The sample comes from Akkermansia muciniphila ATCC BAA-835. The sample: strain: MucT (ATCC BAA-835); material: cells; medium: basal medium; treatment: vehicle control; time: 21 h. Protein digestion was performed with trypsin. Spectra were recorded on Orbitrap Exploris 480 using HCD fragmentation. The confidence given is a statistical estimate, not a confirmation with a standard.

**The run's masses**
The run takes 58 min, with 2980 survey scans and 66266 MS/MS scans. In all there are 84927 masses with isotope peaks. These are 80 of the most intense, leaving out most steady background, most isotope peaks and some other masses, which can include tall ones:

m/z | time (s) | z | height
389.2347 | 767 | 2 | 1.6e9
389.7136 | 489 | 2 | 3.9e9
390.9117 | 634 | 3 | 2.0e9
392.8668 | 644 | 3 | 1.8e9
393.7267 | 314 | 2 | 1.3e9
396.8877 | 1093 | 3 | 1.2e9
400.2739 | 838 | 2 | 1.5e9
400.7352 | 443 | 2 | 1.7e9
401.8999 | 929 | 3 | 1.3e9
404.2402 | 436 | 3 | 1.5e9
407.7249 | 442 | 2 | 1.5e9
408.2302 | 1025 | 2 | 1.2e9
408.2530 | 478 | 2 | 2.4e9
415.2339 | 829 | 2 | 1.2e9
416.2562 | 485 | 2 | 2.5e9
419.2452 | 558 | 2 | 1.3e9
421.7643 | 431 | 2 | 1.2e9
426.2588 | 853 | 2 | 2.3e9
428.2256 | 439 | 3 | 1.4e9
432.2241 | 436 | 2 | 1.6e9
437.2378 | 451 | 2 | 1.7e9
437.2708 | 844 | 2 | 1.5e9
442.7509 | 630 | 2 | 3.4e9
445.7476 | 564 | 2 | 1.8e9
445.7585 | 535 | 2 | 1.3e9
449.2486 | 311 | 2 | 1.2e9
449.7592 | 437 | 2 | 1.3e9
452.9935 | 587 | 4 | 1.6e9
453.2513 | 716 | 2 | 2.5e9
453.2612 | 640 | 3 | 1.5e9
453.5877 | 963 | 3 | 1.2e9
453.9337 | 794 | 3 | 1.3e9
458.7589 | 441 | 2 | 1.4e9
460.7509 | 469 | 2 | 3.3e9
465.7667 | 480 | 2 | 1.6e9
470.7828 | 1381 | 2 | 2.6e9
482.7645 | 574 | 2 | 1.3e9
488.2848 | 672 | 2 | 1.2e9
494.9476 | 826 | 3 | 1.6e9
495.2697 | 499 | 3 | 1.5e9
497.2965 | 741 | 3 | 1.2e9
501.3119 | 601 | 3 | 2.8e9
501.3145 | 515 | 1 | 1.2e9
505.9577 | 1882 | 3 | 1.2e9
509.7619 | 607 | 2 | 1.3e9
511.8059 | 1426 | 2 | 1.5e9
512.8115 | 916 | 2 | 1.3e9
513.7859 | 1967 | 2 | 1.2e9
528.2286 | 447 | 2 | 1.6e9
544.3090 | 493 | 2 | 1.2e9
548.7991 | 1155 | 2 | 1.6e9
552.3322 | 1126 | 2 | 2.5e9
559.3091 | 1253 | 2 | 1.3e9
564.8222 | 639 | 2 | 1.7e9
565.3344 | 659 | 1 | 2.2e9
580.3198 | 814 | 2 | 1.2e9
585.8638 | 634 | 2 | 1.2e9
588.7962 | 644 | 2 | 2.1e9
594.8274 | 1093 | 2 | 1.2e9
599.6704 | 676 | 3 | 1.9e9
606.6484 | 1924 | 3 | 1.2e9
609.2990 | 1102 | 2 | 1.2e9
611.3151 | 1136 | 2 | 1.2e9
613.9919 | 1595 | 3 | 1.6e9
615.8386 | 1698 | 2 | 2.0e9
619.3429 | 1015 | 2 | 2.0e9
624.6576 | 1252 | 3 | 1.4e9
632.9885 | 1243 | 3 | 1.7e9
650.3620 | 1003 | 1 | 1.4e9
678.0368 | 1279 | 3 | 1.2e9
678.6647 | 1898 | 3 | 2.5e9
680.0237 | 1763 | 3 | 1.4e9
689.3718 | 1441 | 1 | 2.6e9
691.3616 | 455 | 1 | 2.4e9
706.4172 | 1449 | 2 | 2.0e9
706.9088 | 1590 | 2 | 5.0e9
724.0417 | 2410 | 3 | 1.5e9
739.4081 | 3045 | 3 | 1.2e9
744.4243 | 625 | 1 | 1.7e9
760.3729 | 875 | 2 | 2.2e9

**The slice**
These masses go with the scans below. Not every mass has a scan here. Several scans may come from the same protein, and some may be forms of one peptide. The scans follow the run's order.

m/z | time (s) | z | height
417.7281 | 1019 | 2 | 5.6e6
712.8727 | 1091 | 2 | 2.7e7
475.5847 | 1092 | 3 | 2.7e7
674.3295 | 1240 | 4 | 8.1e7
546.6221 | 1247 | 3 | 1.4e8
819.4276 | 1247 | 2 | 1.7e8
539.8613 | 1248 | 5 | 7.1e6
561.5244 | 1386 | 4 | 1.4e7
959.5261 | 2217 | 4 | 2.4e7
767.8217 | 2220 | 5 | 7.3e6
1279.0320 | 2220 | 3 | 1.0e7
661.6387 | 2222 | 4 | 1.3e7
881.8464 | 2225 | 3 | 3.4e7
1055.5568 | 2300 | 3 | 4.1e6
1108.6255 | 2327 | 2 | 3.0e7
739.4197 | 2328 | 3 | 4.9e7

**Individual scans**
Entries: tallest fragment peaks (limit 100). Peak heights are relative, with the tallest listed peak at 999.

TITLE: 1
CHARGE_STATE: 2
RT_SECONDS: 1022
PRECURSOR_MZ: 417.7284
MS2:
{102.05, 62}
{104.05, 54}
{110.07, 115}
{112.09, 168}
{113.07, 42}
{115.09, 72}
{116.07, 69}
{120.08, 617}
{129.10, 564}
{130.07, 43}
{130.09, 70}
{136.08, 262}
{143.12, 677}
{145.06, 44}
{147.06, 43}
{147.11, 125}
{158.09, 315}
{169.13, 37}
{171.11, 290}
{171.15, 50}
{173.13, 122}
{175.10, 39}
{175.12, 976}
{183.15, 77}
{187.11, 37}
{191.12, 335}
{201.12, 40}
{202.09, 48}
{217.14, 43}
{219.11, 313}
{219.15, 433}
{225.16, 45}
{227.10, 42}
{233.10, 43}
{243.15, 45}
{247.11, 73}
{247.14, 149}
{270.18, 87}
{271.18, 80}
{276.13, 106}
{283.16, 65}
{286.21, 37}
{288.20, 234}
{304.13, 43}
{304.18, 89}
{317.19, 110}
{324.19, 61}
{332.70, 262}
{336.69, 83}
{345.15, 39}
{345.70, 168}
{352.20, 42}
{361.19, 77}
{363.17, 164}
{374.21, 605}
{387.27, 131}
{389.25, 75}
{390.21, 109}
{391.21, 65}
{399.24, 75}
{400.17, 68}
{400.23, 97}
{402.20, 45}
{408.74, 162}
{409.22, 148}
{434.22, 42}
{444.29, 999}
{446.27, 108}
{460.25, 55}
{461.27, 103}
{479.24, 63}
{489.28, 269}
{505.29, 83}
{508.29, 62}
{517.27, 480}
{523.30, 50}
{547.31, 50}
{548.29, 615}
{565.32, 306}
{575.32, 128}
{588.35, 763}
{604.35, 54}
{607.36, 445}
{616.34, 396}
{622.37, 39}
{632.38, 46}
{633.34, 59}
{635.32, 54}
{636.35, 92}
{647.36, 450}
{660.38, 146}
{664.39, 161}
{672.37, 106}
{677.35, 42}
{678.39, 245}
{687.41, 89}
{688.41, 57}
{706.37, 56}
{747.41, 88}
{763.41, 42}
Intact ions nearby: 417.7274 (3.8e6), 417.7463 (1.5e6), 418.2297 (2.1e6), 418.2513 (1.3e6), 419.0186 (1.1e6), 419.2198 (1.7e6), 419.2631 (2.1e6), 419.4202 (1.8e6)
Best candidate: unidentified

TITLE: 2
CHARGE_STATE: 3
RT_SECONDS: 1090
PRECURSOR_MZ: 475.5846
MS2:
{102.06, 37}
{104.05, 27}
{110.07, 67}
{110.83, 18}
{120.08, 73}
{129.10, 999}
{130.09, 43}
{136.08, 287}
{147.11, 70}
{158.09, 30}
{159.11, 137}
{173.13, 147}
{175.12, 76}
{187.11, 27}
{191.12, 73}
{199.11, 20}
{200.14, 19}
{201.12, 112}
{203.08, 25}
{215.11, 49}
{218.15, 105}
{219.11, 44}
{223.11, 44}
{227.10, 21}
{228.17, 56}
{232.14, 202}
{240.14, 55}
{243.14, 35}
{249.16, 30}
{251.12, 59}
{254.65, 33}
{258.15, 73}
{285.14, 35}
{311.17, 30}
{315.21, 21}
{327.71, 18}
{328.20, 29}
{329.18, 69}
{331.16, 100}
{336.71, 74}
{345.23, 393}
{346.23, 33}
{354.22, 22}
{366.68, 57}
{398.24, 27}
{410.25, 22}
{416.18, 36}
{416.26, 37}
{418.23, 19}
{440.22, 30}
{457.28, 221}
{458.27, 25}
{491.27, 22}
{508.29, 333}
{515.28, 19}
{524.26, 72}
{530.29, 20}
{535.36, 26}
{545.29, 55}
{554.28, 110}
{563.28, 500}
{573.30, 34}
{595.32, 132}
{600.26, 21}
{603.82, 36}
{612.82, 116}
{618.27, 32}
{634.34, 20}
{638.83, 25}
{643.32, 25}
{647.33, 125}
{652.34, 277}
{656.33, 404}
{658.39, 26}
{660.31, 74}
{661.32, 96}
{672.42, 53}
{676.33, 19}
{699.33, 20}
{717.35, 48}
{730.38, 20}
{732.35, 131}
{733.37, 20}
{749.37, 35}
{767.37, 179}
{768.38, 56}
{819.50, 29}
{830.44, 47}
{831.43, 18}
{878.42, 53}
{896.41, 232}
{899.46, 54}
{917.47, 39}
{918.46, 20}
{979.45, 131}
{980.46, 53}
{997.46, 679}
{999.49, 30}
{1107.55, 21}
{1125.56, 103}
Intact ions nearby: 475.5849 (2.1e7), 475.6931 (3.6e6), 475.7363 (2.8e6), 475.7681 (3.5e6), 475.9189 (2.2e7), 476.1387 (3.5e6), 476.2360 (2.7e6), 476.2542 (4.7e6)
Best candidate: ISVKTEDGSYLGR (very strong, 99%)
Protein: Elongation factor P (efp, B2UQH2)
Marked peaks: 175.12 = y1; 232.14 = y2; 345.23 = y3; 508.29 = y4; 254.65 = y4²⁺; 595.32 = y5; 652.34 = y6; 767.37 = y7; 896.41 = y8; 997.46 = y9; 1125.56 = y10; 563.28 = y10²⁺; 612.82 = y11²⁺; 656.33 = y12²⁺; 201.12 = b2; 658.39 = b6; 830.44 = b8; 917.47 = b9; 158.09 = y1-NH3; 215.11 = y2-NH3; 328.20 = y3-NH3; 491.27 = y4-NH3; 634.34 = y6-H2O; 979.45 = y9-H2O; 1107.55 = y10-H2O; 554.28 = y10-H2O²⁺; 603.82 = y11-H2O²⁺; 647.33 = y12-H2O²⁺; 899.46 = b9-H2O; 173.13 = a2; 159.11 = internal SV-CO; 187.11 = internal SV; 228.17 = internal VK; 315.21 = internal SVK; 102.06 = E immonium; 136.08 = Y immonium
Apparently also in the isolation window: MFHFLKK (2+), giving 147.11 = y1; 416.18 = b3; 535.36 = y4; 672.42 = y5; 676.33 = b5

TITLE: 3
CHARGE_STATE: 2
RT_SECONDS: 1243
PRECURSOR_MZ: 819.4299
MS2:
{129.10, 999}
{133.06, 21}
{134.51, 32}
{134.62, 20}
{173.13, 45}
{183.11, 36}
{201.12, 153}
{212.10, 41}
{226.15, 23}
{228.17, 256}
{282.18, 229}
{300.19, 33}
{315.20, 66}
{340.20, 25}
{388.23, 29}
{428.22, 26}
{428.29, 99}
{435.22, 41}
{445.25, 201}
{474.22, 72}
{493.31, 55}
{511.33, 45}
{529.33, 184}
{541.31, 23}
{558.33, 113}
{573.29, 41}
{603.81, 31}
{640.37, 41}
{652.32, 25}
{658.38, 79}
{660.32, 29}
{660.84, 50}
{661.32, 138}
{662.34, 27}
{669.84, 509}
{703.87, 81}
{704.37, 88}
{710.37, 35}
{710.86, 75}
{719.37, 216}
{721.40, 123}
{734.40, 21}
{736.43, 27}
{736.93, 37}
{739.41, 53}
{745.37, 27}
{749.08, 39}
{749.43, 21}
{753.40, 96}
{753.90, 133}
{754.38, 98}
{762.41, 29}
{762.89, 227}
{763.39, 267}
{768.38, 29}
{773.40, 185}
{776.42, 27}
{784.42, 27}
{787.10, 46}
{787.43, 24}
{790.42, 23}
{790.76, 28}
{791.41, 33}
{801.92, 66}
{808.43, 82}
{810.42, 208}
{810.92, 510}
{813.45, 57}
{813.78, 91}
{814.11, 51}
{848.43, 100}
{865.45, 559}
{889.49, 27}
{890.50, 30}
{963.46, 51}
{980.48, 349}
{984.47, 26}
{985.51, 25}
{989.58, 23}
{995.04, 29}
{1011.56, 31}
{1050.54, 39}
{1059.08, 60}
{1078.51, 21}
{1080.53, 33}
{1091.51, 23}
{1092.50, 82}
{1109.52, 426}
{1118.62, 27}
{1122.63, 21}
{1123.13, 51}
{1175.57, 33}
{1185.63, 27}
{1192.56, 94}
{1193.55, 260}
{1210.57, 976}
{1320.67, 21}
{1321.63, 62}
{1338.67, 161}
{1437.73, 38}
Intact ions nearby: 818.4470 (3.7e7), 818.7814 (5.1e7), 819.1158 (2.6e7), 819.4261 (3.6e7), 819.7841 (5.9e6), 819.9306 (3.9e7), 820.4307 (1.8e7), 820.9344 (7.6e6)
Compared with scan 2, this peptide measures about 213.11 Da heavier. The peaks in common include scan 2's b2 and b6. Moved by the same mass: scan 2's y1 to 388.23 (y3 here), y2 to 445.25 (y4 here), y3 to 558.33 (y5 here), y4 to 721.40 (y6 here), y5 to 808.43 (y7 here).
Best candidate: ISVKTEDGSYLGRVN (very strong, 99%)
Protein: Elongation factor P (efp, B2UQH2)
Marked peaks: 133.06 = y1; 388.23 = y3; 445.25 = y4; 558.33 = y5; 721.40 = y6; 808.43 = y7; 865.45 = y8; 980.48 = y9; 1109.52 = y10; 1210.57 = y11; 1338.67 = y12; 669.84 = y12²⁺; 1437.73 = y13; 719.37 = y13²⁺; 762.89 = y14²⁺; 201.12 = b2; 300.19 = b3; 428.29 = b4; 529.33 = b5; 658.38 = b6; 773.40 = b7; 1080.53 = b10; 703.87 = b13²⁺; 753.40 = b14²⁺; 428.22 = y4-NH3; 541.31 = y5-NH3; 704.37 = y6-NH3; 790.42 = y7-H2O; 848.43 = y8-NH3; 1091.51 = y10-H2O; 1092.50 = y10-NH3; 1192.56 = y11-H2O; 1193.55 = y11-NH3; 1321.63 = y12-NH3; 661.32 = y12-NH3²⁺; 710.37 = y13-H2O²⁺; 710.86 = y13-NH3²⁺; 754.38 = y14-NH3²⁺; 183.11 = b2-H2O; 282.18 = b3-H2O; 511.33 = b5-H2O; 640.37 = b6-H2O; 173.13 = a2; 810.42 = precursor-H2O²⁺; 810.92 = precursor-NH3²⁺; 228.17 = internal VK; 315.20 = internal SVK; 474.22 = internal KTED; 753.90 = b14²⁺ 13C; 763.39 = y14²⁺ 13C

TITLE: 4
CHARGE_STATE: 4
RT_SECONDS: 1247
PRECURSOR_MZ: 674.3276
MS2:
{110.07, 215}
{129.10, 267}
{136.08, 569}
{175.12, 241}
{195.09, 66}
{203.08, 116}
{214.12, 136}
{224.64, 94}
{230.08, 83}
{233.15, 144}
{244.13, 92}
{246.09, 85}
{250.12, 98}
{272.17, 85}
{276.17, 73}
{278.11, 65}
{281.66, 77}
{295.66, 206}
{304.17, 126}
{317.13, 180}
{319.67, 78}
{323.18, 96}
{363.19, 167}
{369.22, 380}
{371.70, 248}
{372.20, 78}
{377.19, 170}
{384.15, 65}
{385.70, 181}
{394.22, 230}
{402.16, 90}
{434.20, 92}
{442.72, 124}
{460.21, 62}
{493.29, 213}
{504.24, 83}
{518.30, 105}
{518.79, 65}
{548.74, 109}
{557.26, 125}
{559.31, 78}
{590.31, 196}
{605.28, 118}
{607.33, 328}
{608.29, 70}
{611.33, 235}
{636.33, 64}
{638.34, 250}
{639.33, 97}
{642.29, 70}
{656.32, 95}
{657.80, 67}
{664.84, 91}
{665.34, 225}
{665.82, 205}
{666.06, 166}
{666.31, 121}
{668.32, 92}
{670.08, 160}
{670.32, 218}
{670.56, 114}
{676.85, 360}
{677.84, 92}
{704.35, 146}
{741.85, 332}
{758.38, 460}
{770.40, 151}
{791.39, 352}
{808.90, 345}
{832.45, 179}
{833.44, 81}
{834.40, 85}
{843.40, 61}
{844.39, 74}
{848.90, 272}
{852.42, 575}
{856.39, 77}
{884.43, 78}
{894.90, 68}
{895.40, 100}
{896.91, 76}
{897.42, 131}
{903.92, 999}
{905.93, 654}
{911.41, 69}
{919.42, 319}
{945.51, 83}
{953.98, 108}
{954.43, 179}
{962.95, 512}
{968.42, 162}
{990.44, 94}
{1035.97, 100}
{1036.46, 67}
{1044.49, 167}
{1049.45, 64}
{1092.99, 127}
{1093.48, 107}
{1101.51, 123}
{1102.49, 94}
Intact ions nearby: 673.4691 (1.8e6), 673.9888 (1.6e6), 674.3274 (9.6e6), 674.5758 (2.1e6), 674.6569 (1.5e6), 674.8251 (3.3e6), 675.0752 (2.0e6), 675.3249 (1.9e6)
Best candidate: KGHAVNYNNDVCVVVSM(+15.99)E(-18.01)HKCPPR (weak, 40%) or KGHAVNYNNDVCVVVS(-18.01)M(+15.99)EHKCPPR (weak, 40%)
Protein: Elongation factor P (efp, B2UQH2), if the peptide is right
Marked peaks under the best match: 175.12 = y1; 272.17 = y2; 369.22 = y3; 741.85 = y13²⁺; 791.39 = y14²⁺; 848.90 = y15²⁺; 905.93 = y16²⁺; 962.95 = y17²⁺; 642.29 = y17³⁺; 1044.49 = y18²⁺; 1101.51 = y19²⁺; 323.18 = b3; 394.22 = b4; 493.29 = b5; 607.33 = b6; 304.17 = b6²⁺; 770.40 = b7; 385.70 = b7²⁺; 884.43 = b8; 442.72 = b8²⁺; 557.26 = b10²⁺; 896.91 = y16-H2O²⁺; 897.42 = y16-NH3²⁺; 954.43 = y17-NH3²⁺; 1035.97 = y18-NH3²⁺; 1092.99 = y19-NH3²⁺; 377.19 = b4-NH3; 590.31 = b6-NH3; 295.66 = b6-NH3²⁺; 434.20 = b8-NH3²⁺; 548.74 = b10-NH3²⁺; 670.08 = precursor-NH3⁴⁺; 195.09 = internal GH; 203.08 = internal VC; 214.12 = internal VN; 230.08 = internal ND; 250.12 = internal NY-CO; 278.11 = internal NY; 110.07 = H immonium; 136.08 = Y immonium

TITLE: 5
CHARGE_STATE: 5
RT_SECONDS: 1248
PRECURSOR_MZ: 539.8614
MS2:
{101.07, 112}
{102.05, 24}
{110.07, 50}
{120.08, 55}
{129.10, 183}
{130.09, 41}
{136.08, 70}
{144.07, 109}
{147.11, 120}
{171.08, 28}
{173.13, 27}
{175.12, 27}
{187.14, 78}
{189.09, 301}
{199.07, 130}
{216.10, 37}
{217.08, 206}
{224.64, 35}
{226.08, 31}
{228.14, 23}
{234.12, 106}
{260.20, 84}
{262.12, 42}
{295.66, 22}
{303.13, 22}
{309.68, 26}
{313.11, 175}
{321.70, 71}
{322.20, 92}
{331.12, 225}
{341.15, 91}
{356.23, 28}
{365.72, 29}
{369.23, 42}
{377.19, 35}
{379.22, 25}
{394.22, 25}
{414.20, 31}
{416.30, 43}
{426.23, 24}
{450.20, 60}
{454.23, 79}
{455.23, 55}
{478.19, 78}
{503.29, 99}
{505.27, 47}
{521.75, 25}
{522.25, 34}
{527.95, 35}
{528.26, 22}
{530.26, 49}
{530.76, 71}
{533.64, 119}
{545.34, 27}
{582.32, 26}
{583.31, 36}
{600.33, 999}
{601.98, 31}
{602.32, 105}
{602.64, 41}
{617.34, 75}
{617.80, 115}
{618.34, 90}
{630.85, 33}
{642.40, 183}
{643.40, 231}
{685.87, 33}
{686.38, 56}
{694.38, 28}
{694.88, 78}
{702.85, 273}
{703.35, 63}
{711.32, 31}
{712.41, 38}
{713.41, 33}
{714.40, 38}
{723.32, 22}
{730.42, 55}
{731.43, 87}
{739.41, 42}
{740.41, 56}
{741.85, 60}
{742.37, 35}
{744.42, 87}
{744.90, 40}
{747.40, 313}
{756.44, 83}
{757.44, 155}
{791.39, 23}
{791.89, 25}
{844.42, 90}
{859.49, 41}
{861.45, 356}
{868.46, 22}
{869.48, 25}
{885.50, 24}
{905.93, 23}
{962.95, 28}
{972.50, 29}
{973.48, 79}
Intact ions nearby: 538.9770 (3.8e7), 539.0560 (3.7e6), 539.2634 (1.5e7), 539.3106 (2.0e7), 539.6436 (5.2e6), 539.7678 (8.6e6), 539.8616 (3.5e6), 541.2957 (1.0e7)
Best candidate: unknown

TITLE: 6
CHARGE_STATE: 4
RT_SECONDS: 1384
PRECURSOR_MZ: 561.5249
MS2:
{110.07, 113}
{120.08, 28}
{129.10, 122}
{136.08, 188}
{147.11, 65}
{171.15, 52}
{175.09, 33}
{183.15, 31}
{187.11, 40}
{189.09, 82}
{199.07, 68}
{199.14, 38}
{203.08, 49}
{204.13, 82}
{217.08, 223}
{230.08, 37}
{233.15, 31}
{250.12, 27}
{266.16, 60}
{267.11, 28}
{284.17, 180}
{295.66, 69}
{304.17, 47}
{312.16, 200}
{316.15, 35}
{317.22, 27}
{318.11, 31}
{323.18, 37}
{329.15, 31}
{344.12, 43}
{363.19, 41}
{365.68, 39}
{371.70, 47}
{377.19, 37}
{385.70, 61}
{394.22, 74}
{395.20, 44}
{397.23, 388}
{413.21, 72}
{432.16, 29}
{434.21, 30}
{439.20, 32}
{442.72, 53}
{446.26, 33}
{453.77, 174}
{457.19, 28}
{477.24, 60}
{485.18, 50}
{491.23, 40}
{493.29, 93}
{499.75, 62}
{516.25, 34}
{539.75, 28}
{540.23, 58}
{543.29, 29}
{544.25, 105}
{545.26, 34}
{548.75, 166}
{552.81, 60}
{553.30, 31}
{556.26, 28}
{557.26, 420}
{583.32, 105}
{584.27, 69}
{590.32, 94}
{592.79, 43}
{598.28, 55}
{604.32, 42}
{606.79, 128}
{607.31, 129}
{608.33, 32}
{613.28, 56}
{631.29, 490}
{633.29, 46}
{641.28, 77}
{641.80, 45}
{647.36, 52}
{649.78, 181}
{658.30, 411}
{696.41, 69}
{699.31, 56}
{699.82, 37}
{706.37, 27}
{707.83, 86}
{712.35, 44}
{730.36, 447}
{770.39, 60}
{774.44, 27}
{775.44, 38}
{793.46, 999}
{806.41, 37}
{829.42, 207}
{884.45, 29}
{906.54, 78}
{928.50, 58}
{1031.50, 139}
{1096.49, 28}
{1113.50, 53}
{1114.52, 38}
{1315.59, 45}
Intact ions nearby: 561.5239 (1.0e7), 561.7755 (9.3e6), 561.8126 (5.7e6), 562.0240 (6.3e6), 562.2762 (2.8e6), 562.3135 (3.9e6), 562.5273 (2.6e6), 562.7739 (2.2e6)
Best candidate: KGHAVNYNNDVCVVVSMEHK (very strong, 99%)
Protein: Elongation factor P (efp, B2UQH2)
Marked peaks: 147.11 = y1; 284.17 = y2; 413.21 = y3; 544.25 = y4; 631.29 = y5; 316.15 = y5²⁺; 730.36 = y6; 365.68 = y6²⁺; 829.42 = y7; 928.50 = y8; 1031.50 = y9; 516.25 = y9²⁺; 584.27 = y15³⁺; 323.18 = b3; 394.22 = b4; 493.29 = b5; 304.17 = b6²⁺; 770.39 = b7; 385.70 = b7²⁺; 442.72 = b8²⁺; 499.75 = b9²⁺; 1113.50 = b10; 557.26 = b10²⁺; 606.79 = b11²⁺; 1315.59 = b12; 658.30 = b12²⁺; 439.20 = b12³⁺; 707.83 = b13²⁺; 129.10 = y1-H2O; 266.16 = y2-H2O; 395.20 = y3-H2O; 613.28 = y5-H2O; 712.35 = y6-H2O; 377.19 = b4-NH3; 295.66 = b6-NH3²⁺; 434.21 = b8-NH3²⁺; 491.23 = b9-NH3²⁺; 1096.49 = b10-NH3; 548.75 = b10-NH3²⁺; 598.28 = b11-NH3²⁺; 649.78 = b12-NH3²⁺; 171.15 = internal VV-CO; 175.09 = internal VC-CO; 187.11 = internal VS; 199.14 = internal VV; 203.08 = internal VC; 230.08 = internal ND; 267.11 = internal EH; 318.11 = internal DVC; 329.15 = internal NDV; 344.12 = internal NND; 432.16 = internal NDVC; 485.18 = internal SMEH; 110.07 = H immonium; 136.08 = Y immonium

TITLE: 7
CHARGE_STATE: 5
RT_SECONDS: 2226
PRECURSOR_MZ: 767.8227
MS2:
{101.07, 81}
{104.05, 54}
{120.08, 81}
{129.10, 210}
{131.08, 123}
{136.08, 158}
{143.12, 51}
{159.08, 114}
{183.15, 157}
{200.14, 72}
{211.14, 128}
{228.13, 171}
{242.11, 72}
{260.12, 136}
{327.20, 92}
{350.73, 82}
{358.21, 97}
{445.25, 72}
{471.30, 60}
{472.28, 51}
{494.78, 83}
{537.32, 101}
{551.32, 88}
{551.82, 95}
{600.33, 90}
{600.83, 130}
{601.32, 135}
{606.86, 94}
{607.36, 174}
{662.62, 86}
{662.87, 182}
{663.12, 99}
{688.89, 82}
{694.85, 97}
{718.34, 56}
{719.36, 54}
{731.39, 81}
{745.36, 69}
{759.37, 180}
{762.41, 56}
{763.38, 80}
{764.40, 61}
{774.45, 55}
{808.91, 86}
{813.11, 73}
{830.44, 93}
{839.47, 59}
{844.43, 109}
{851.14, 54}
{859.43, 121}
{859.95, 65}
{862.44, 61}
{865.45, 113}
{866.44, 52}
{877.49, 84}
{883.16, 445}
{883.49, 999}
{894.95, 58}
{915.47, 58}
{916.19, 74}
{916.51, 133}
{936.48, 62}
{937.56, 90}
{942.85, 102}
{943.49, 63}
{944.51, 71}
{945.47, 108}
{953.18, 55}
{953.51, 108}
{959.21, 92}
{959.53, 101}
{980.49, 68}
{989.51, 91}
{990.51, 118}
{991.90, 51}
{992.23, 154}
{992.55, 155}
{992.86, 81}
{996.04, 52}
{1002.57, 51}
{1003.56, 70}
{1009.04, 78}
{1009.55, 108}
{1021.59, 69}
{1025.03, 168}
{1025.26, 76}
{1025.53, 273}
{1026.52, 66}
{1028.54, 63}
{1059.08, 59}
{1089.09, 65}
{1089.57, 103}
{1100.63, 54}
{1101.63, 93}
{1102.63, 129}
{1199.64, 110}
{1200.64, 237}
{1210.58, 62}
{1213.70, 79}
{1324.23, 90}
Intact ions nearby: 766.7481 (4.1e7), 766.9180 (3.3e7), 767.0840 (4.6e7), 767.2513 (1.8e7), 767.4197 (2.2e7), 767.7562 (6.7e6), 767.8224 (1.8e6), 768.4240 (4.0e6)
Against scan 3, the neutral mass is about 2197.23 Da heavier. Shared peaks include that scan's y4, y8, y9, y11 and y13²⁺.
Best candidate: SATMTTGLVVQVPLFIKPGEKISVKTEDGSYLGRVN (strong, 90%)
Protein: Elongation factor P (efp, B2UQH2)
Marked peaks: 445.25 = y4; 865.45 = y8; 980.49 = y9; 1210.58 = y11; 719.36 = y13²⁺; 883.49 = y16²⁺; 1025.03 = y19²⁺; 1089.09 = y20²⁺; 813.11 = y22³⁺; 1324.23 = y24²⁺; 883.16 = y24³⁺; 916.19 = y25³⁺; 991.90 = y27³⁺; 159.08 = b2; 260.12 = b3; 763.38 = b8; 862.44 = b9; 1089.57 = b11; 242.11 = b3-H2O; 745.36 = b8-H2O; 844.43 = b9-H2O; 943.49 = b10-H2O; 131.08 = a2; 959.53 = precursor⁴⁺; 327.20 = internal VVQ; 358.21 = internal PLF; 471.30 = internal PLFI; 101.07 = Q immonium; 104.05 = M immonium; 120.08 = F immonium; 136.08 = Y immonium; 992.23 = y27³⁺ 13C; 1025.53 = y19²⁺ 13C

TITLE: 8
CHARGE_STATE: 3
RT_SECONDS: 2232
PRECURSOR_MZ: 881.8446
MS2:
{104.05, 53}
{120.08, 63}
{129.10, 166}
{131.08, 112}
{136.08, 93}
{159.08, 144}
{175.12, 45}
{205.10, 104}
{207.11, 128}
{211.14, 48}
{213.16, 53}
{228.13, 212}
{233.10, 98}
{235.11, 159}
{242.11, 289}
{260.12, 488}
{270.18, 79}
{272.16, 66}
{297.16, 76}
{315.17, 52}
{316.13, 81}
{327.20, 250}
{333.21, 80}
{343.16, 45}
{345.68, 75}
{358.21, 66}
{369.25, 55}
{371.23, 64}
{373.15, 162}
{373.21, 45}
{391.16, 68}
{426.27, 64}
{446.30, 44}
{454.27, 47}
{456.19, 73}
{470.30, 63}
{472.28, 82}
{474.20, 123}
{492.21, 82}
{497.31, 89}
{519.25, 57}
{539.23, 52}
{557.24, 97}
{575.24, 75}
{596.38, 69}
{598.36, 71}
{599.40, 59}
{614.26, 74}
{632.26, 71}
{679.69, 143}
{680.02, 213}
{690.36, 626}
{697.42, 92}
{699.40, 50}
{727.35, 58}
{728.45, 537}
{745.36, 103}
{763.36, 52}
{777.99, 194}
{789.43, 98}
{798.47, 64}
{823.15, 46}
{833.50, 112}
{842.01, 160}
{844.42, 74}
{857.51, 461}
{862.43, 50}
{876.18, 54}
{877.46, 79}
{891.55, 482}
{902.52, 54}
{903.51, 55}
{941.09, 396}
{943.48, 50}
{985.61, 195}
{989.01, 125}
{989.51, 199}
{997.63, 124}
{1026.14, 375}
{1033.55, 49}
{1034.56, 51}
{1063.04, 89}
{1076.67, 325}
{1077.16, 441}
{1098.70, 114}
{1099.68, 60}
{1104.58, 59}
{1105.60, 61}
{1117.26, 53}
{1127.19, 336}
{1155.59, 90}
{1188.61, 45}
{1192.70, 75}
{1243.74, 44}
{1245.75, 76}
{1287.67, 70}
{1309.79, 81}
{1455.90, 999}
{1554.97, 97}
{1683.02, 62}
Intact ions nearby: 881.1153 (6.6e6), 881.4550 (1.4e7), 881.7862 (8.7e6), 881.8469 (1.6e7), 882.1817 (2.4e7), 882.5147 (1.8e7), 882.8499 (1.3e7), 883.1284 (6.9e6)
Relative to scan 7, the neutral mass is about 1191.57 Da lighter. Recurring here: scan 7's b2, b3, b8 and b9. Moved by the same mass, divided by the ion's charge: that scan's y24²⁺ to 728.45 (y13²⁺ here).
Best candidate: SATMTTGLVVQVPLFIKPGEKISVK (very strong, 99%)
Protein: Elongation factor P (efp, B2UQH2)
Marked peaks: 333.21 = y3; 446.30 = y4; 857.51 = y8; 985.61 = y9; 1098.70 = y10; 1245.75 = y11; 1455.90 = y13; 728.45 = y13²⁺; 1554.97 = y14; 777.99 = y14²⁺; 1683.02 = y15; 842.01 = y15²⁺; 891.55 = y16²⁺; 941.09 = y17²⁺; 997.63 = y18²⁺; 1026.14 = y19²⁺; 1076.67 = y20²⁺; 1127.19 = y21²⁺; 1192.70 = y22²⁺; 159.08 = b2; 260.12 = b3; 391.16 = b4; 492.21 = b5; 763.36 = b8; 862.43 = b9; 1188.61 = b12; 129.10 = y1-H2O; 833.50 = y15-NH3²⁺; 242.11 = b3-H2O; 373.15 = b4-H2O; 474.20 = b5-H2O; 575.24 = b6-H2O; 632.26 = b7-H2O; 745.36 = b8-H2O; 844.42 = b9-H2O; 943.48 = b10-H2O; 131.08 = a2; 205.10 = internal TM-CO; 211.14 = internal PL; 213.16 = internal LV; 228.13 = internal VQ; 233.10 = internal TM; 270.18 = internal GLV; 272.16 = internal TGL; 297.16 = internal GEK-H2O; 315.17 = internal GEK; 327.20 = internal VVQ; 358.21 = internal PLF; 369.25 = internal GLVV; 371.23 = internal EKI; 373.21 = internal TTGL; 426.27 = internal VVQV; 599.40 = internal PLFIK; 104.05 = M immonium; 120.08 = F immonium
Apparently also in the isolation window: AYVGGAFPSACGKTNLAMLVPPASYR (3+), giving 175.12 = y1; 235.11 = b2; 519.25 = b6; 690.36 = y6; 789.43 = y7; 1033.55 = y9; 1104.58 = y10

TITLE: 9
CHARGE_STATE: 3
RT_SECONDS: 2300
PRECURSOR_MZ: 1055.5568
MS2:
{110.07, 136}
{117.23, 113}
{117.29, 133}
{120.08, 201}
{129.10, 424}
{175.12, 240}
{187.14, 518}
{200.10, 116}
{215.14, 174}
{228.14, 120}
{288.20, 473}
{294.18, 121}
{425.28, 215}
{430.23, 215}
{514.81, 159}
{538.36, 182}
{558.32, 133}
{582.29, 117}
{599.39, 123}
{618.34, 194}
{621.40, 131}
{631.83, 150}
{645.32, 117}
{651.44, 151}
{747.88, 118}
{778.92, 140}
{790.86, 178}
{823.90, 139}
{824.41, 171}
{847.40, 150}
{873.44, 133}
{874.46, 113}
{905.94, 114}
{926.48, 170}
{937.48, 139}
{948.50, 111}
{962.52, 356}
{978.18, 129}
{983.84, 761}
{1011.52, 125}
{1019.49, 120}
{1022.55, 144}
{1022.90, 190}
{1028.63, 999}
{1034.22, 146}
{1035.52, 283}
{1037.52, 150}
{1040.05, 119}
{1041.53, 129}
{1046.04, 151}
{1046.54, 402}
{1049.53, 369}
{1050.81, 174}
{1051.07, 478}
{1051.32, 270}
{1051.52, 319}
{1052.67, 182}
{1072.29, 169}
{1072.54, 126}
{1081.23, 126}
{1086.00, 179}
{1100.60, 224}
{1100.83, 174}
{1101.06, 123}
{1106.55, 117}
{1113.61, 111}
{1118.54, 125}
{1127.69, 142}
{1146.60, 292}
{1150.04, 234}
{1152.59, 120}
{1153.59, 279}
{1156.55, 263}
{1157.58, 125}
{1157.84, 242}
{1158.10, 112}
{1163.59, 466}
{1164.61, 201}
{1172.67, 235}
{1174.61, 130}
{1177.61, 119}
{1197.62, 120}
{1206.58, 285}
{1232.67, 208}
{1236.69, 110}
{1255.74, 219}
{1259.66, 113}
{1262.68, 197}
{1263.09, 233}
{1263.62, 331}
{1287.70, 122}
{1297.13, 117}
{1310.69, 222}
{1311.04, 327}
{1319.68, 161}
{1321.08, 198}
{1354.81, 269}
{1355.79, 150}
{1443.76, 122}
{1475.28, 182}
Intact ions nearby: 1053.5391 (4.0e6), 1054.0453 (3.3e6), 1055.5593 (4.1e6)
Best candidate: TIPTLLIIKDGEIM(+15.99)DTMVGASSKDAIMQR with an M+1 precursor (strong, 90%)
Protein: Thioredoxin (Amuc_0691, B2UPZ3)
Marked peaks: 175.12 = y1; 618.34 = y5; 948.50 = y8; 1035.52 = y9; 1106.55 = y10; 1163.59 = y11; 582.29 = y11²⁺; 631.83 = y12²⁺; 747.88 = y14²⁺; 1086.00 = y20²⁺; 1150.04 = y21²⁺; 1206.58 = y22²⁺; 1319.68 = y24²⁺; 1475.28 = y27²⁺; 983.84 = y27³⁺; 215.14 = b2; 1019.49 = y19-H2O²⁺; 294.18 = b3-H2O; 621.40 = b6-H2O; 187.14 = a2; 1049.53 = precursor-NH3³⁺; 228.14 = internal VGA; 425.28 = internal IPTL; 538.36 = internal PTLLI; 651.44 = internal PTLLII

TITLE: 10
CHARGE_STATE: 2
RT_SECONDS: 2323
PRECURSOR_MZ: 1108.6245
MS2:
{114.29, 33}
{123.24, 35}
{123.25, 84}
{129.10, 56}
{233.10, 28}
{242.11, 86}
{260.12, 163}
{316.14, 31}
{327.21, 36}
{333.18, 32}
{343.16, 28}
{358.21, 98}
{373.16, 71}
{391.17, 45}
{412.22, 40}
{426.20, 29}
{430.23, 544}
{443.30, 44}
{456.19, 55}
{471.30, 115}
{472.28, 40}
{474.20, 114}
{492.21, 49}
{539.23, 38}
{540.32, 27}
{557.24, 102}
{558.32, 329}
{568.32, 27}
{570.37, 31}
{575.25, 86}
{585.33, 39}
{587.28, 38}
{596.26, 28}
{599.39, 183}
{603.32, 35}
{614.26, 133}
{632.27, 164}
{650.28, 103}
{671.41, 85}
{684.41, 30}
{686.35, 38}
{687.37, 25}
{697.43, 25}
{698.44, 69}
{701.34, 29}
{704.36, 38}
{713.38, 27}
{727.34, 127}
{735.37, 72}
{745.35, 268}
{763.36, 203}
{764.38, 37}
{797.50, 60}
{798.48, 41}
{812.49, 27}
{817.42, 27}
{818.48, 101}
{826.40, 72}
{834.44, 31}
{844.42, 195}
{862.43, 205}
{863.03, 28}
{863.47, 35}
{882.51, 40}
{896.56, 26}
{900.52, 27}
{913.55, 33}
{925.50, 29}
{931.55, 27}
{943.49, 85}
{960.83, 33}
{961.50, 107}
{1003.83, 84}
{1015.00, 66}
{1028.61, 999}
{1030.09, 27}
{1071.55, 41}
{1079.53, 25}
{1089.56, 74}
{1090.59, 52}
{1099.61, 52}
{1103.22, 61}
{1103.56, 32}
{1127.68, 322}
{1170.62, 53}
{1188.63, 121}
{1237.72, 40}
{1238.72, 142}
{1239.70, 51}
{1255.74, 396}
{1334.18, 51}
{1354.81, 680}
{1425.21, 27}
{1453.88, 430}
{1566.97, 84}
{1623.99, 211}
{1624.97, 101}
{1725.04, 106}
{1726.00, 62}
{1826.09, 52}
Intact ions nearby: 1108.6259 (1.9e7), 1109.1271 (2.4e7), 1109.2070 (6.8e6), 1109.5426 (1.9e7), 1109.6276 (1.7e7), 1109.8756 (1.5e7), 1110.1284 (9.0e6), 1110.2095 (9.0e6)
Compared with scan 8, the neutral mass is about 427.28 Da lighter. Shared peaks include scan 8's b3, b4, b5, b8, b9 and b12. Moved by the same mass: scan 8's y8 to 430.23 (y4 here), y9 to 558.32 (y5 here), y10 to 671.41 (y6 here), y11 to 818.48 (y7 here), y13 to 1028.61 (y9 here).
Best candidate: SATMTTGLVVQVPLFIKPGEK (very strong, 99%)
Protein: Elongation factor P (efp, B2UQH2)
Marked peaks: 333.18 = y3; 430.23 = y4; 558.32 = y5; 671.41 = y6; 818.48 = y7; 1028.61 = y9; 1127.68 = y10; 1255.74 = y11; 1354.81 = y12; 1453.88 = y13; 1566.97 = y14; 1623.99 = y15; 812.49 = y15²⁺; 1725.04 = y16; 863.03 = y16²⁺; 1826.09 = y17; 913.55 = y17²⁺; 260.12 = b3; 391.17 = b4; 492.21 = b5; 650.28 = b7; 763.36 = b8; 862.43 = b9; 961.50 = b10; 1089.56 = b11; 1188.63 = b12; 129.10 = y1-H2O; 412.22 = y4-H2O; 540.32 = y5-H2O; 1237.72 = y11-H2O; 1238.72 = y11-NH3; 242.11 = b3-H2O; 373.16 = b4-H2O; 474.20 = b5-H2O; 575.25 = b6-H2O; 632.27 = b7-H2O; 745.35 = b8-H2O; 844.42 = b9-H2O; 943.49 = b10-H2O; 1071.55 = b11-H2O; 1170.62 = b12-H2O; 735.37 = a8; 834.44 = a9; 1099.61 = precursor-H2O²⁺; 233.10 = internal TM; 327.21 = internal VVQ; 358.21 = internal PLF; 471.30 = internal PLFI; 599.39 = internal PLFIK

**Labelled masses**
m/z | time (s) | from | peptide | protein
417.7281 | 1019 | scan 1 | not assigned | -
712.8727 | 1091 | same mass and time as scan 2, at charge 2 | ISVKTEDGSYLGR | efp
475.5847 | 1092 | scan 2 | ISVKTEDGSYLGR | efp
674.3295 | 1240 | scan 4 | KGHAVNYNNDVCVVVSM(+15.99)E(-18.01)HKCPPR (only a guess) | efp, if the peptide is right
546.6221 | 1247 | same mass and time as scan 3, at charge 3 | ISVKTEDGSYLGRVN | efp
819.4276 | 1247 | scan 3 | ISVKTEDGSYLGRVN | efp
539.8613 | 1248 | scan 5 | not assigned | -
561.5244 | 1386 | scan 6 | KGHAVNYNNDVCVVVSMEHK | efp
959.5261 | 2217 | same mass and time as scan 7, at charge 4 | SATMTTGLVVQVPLFIKPGEKISVKTEDGSYLGRVN | efp
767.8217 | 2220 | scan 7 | SATMTTGLVVQVPLFIKPGEKISVKTEDGSYLGRVN | efp
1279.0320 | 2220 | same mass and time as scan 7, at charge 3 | SATMTTGLVVQVPLFIKPGEKISVKTEDGSYLGRVN | efp
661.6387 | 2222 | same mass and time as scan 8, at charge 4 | SATMTTGLVVQVPLFIKPGEKISVK | efp
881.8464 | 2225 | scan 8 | SATMTTGLVVQVPLFIKPGEKISVK | efp
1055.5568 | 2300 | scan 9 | TIPTLLIIKDGEIM(+15.99)DTMVGASSKDAIMQR with an M+1 precursor | Thioredoxin (B2UPZ3)
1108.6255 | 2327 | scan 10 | SATMTTGLVVQVPLFIKPGEK | efp
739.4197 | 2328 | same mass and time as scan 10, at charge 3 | SATMTTGLVVQVPLFIKPGEK | efp

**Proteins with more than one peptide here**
- Scans 2, 3, 6, 7, 8 and 10: 6 peptides of Elongation factor P (efp, B2UQH2). These scans cover residues 11-30 and 153-188 of its 188 residues. Scan 4 may belong here too.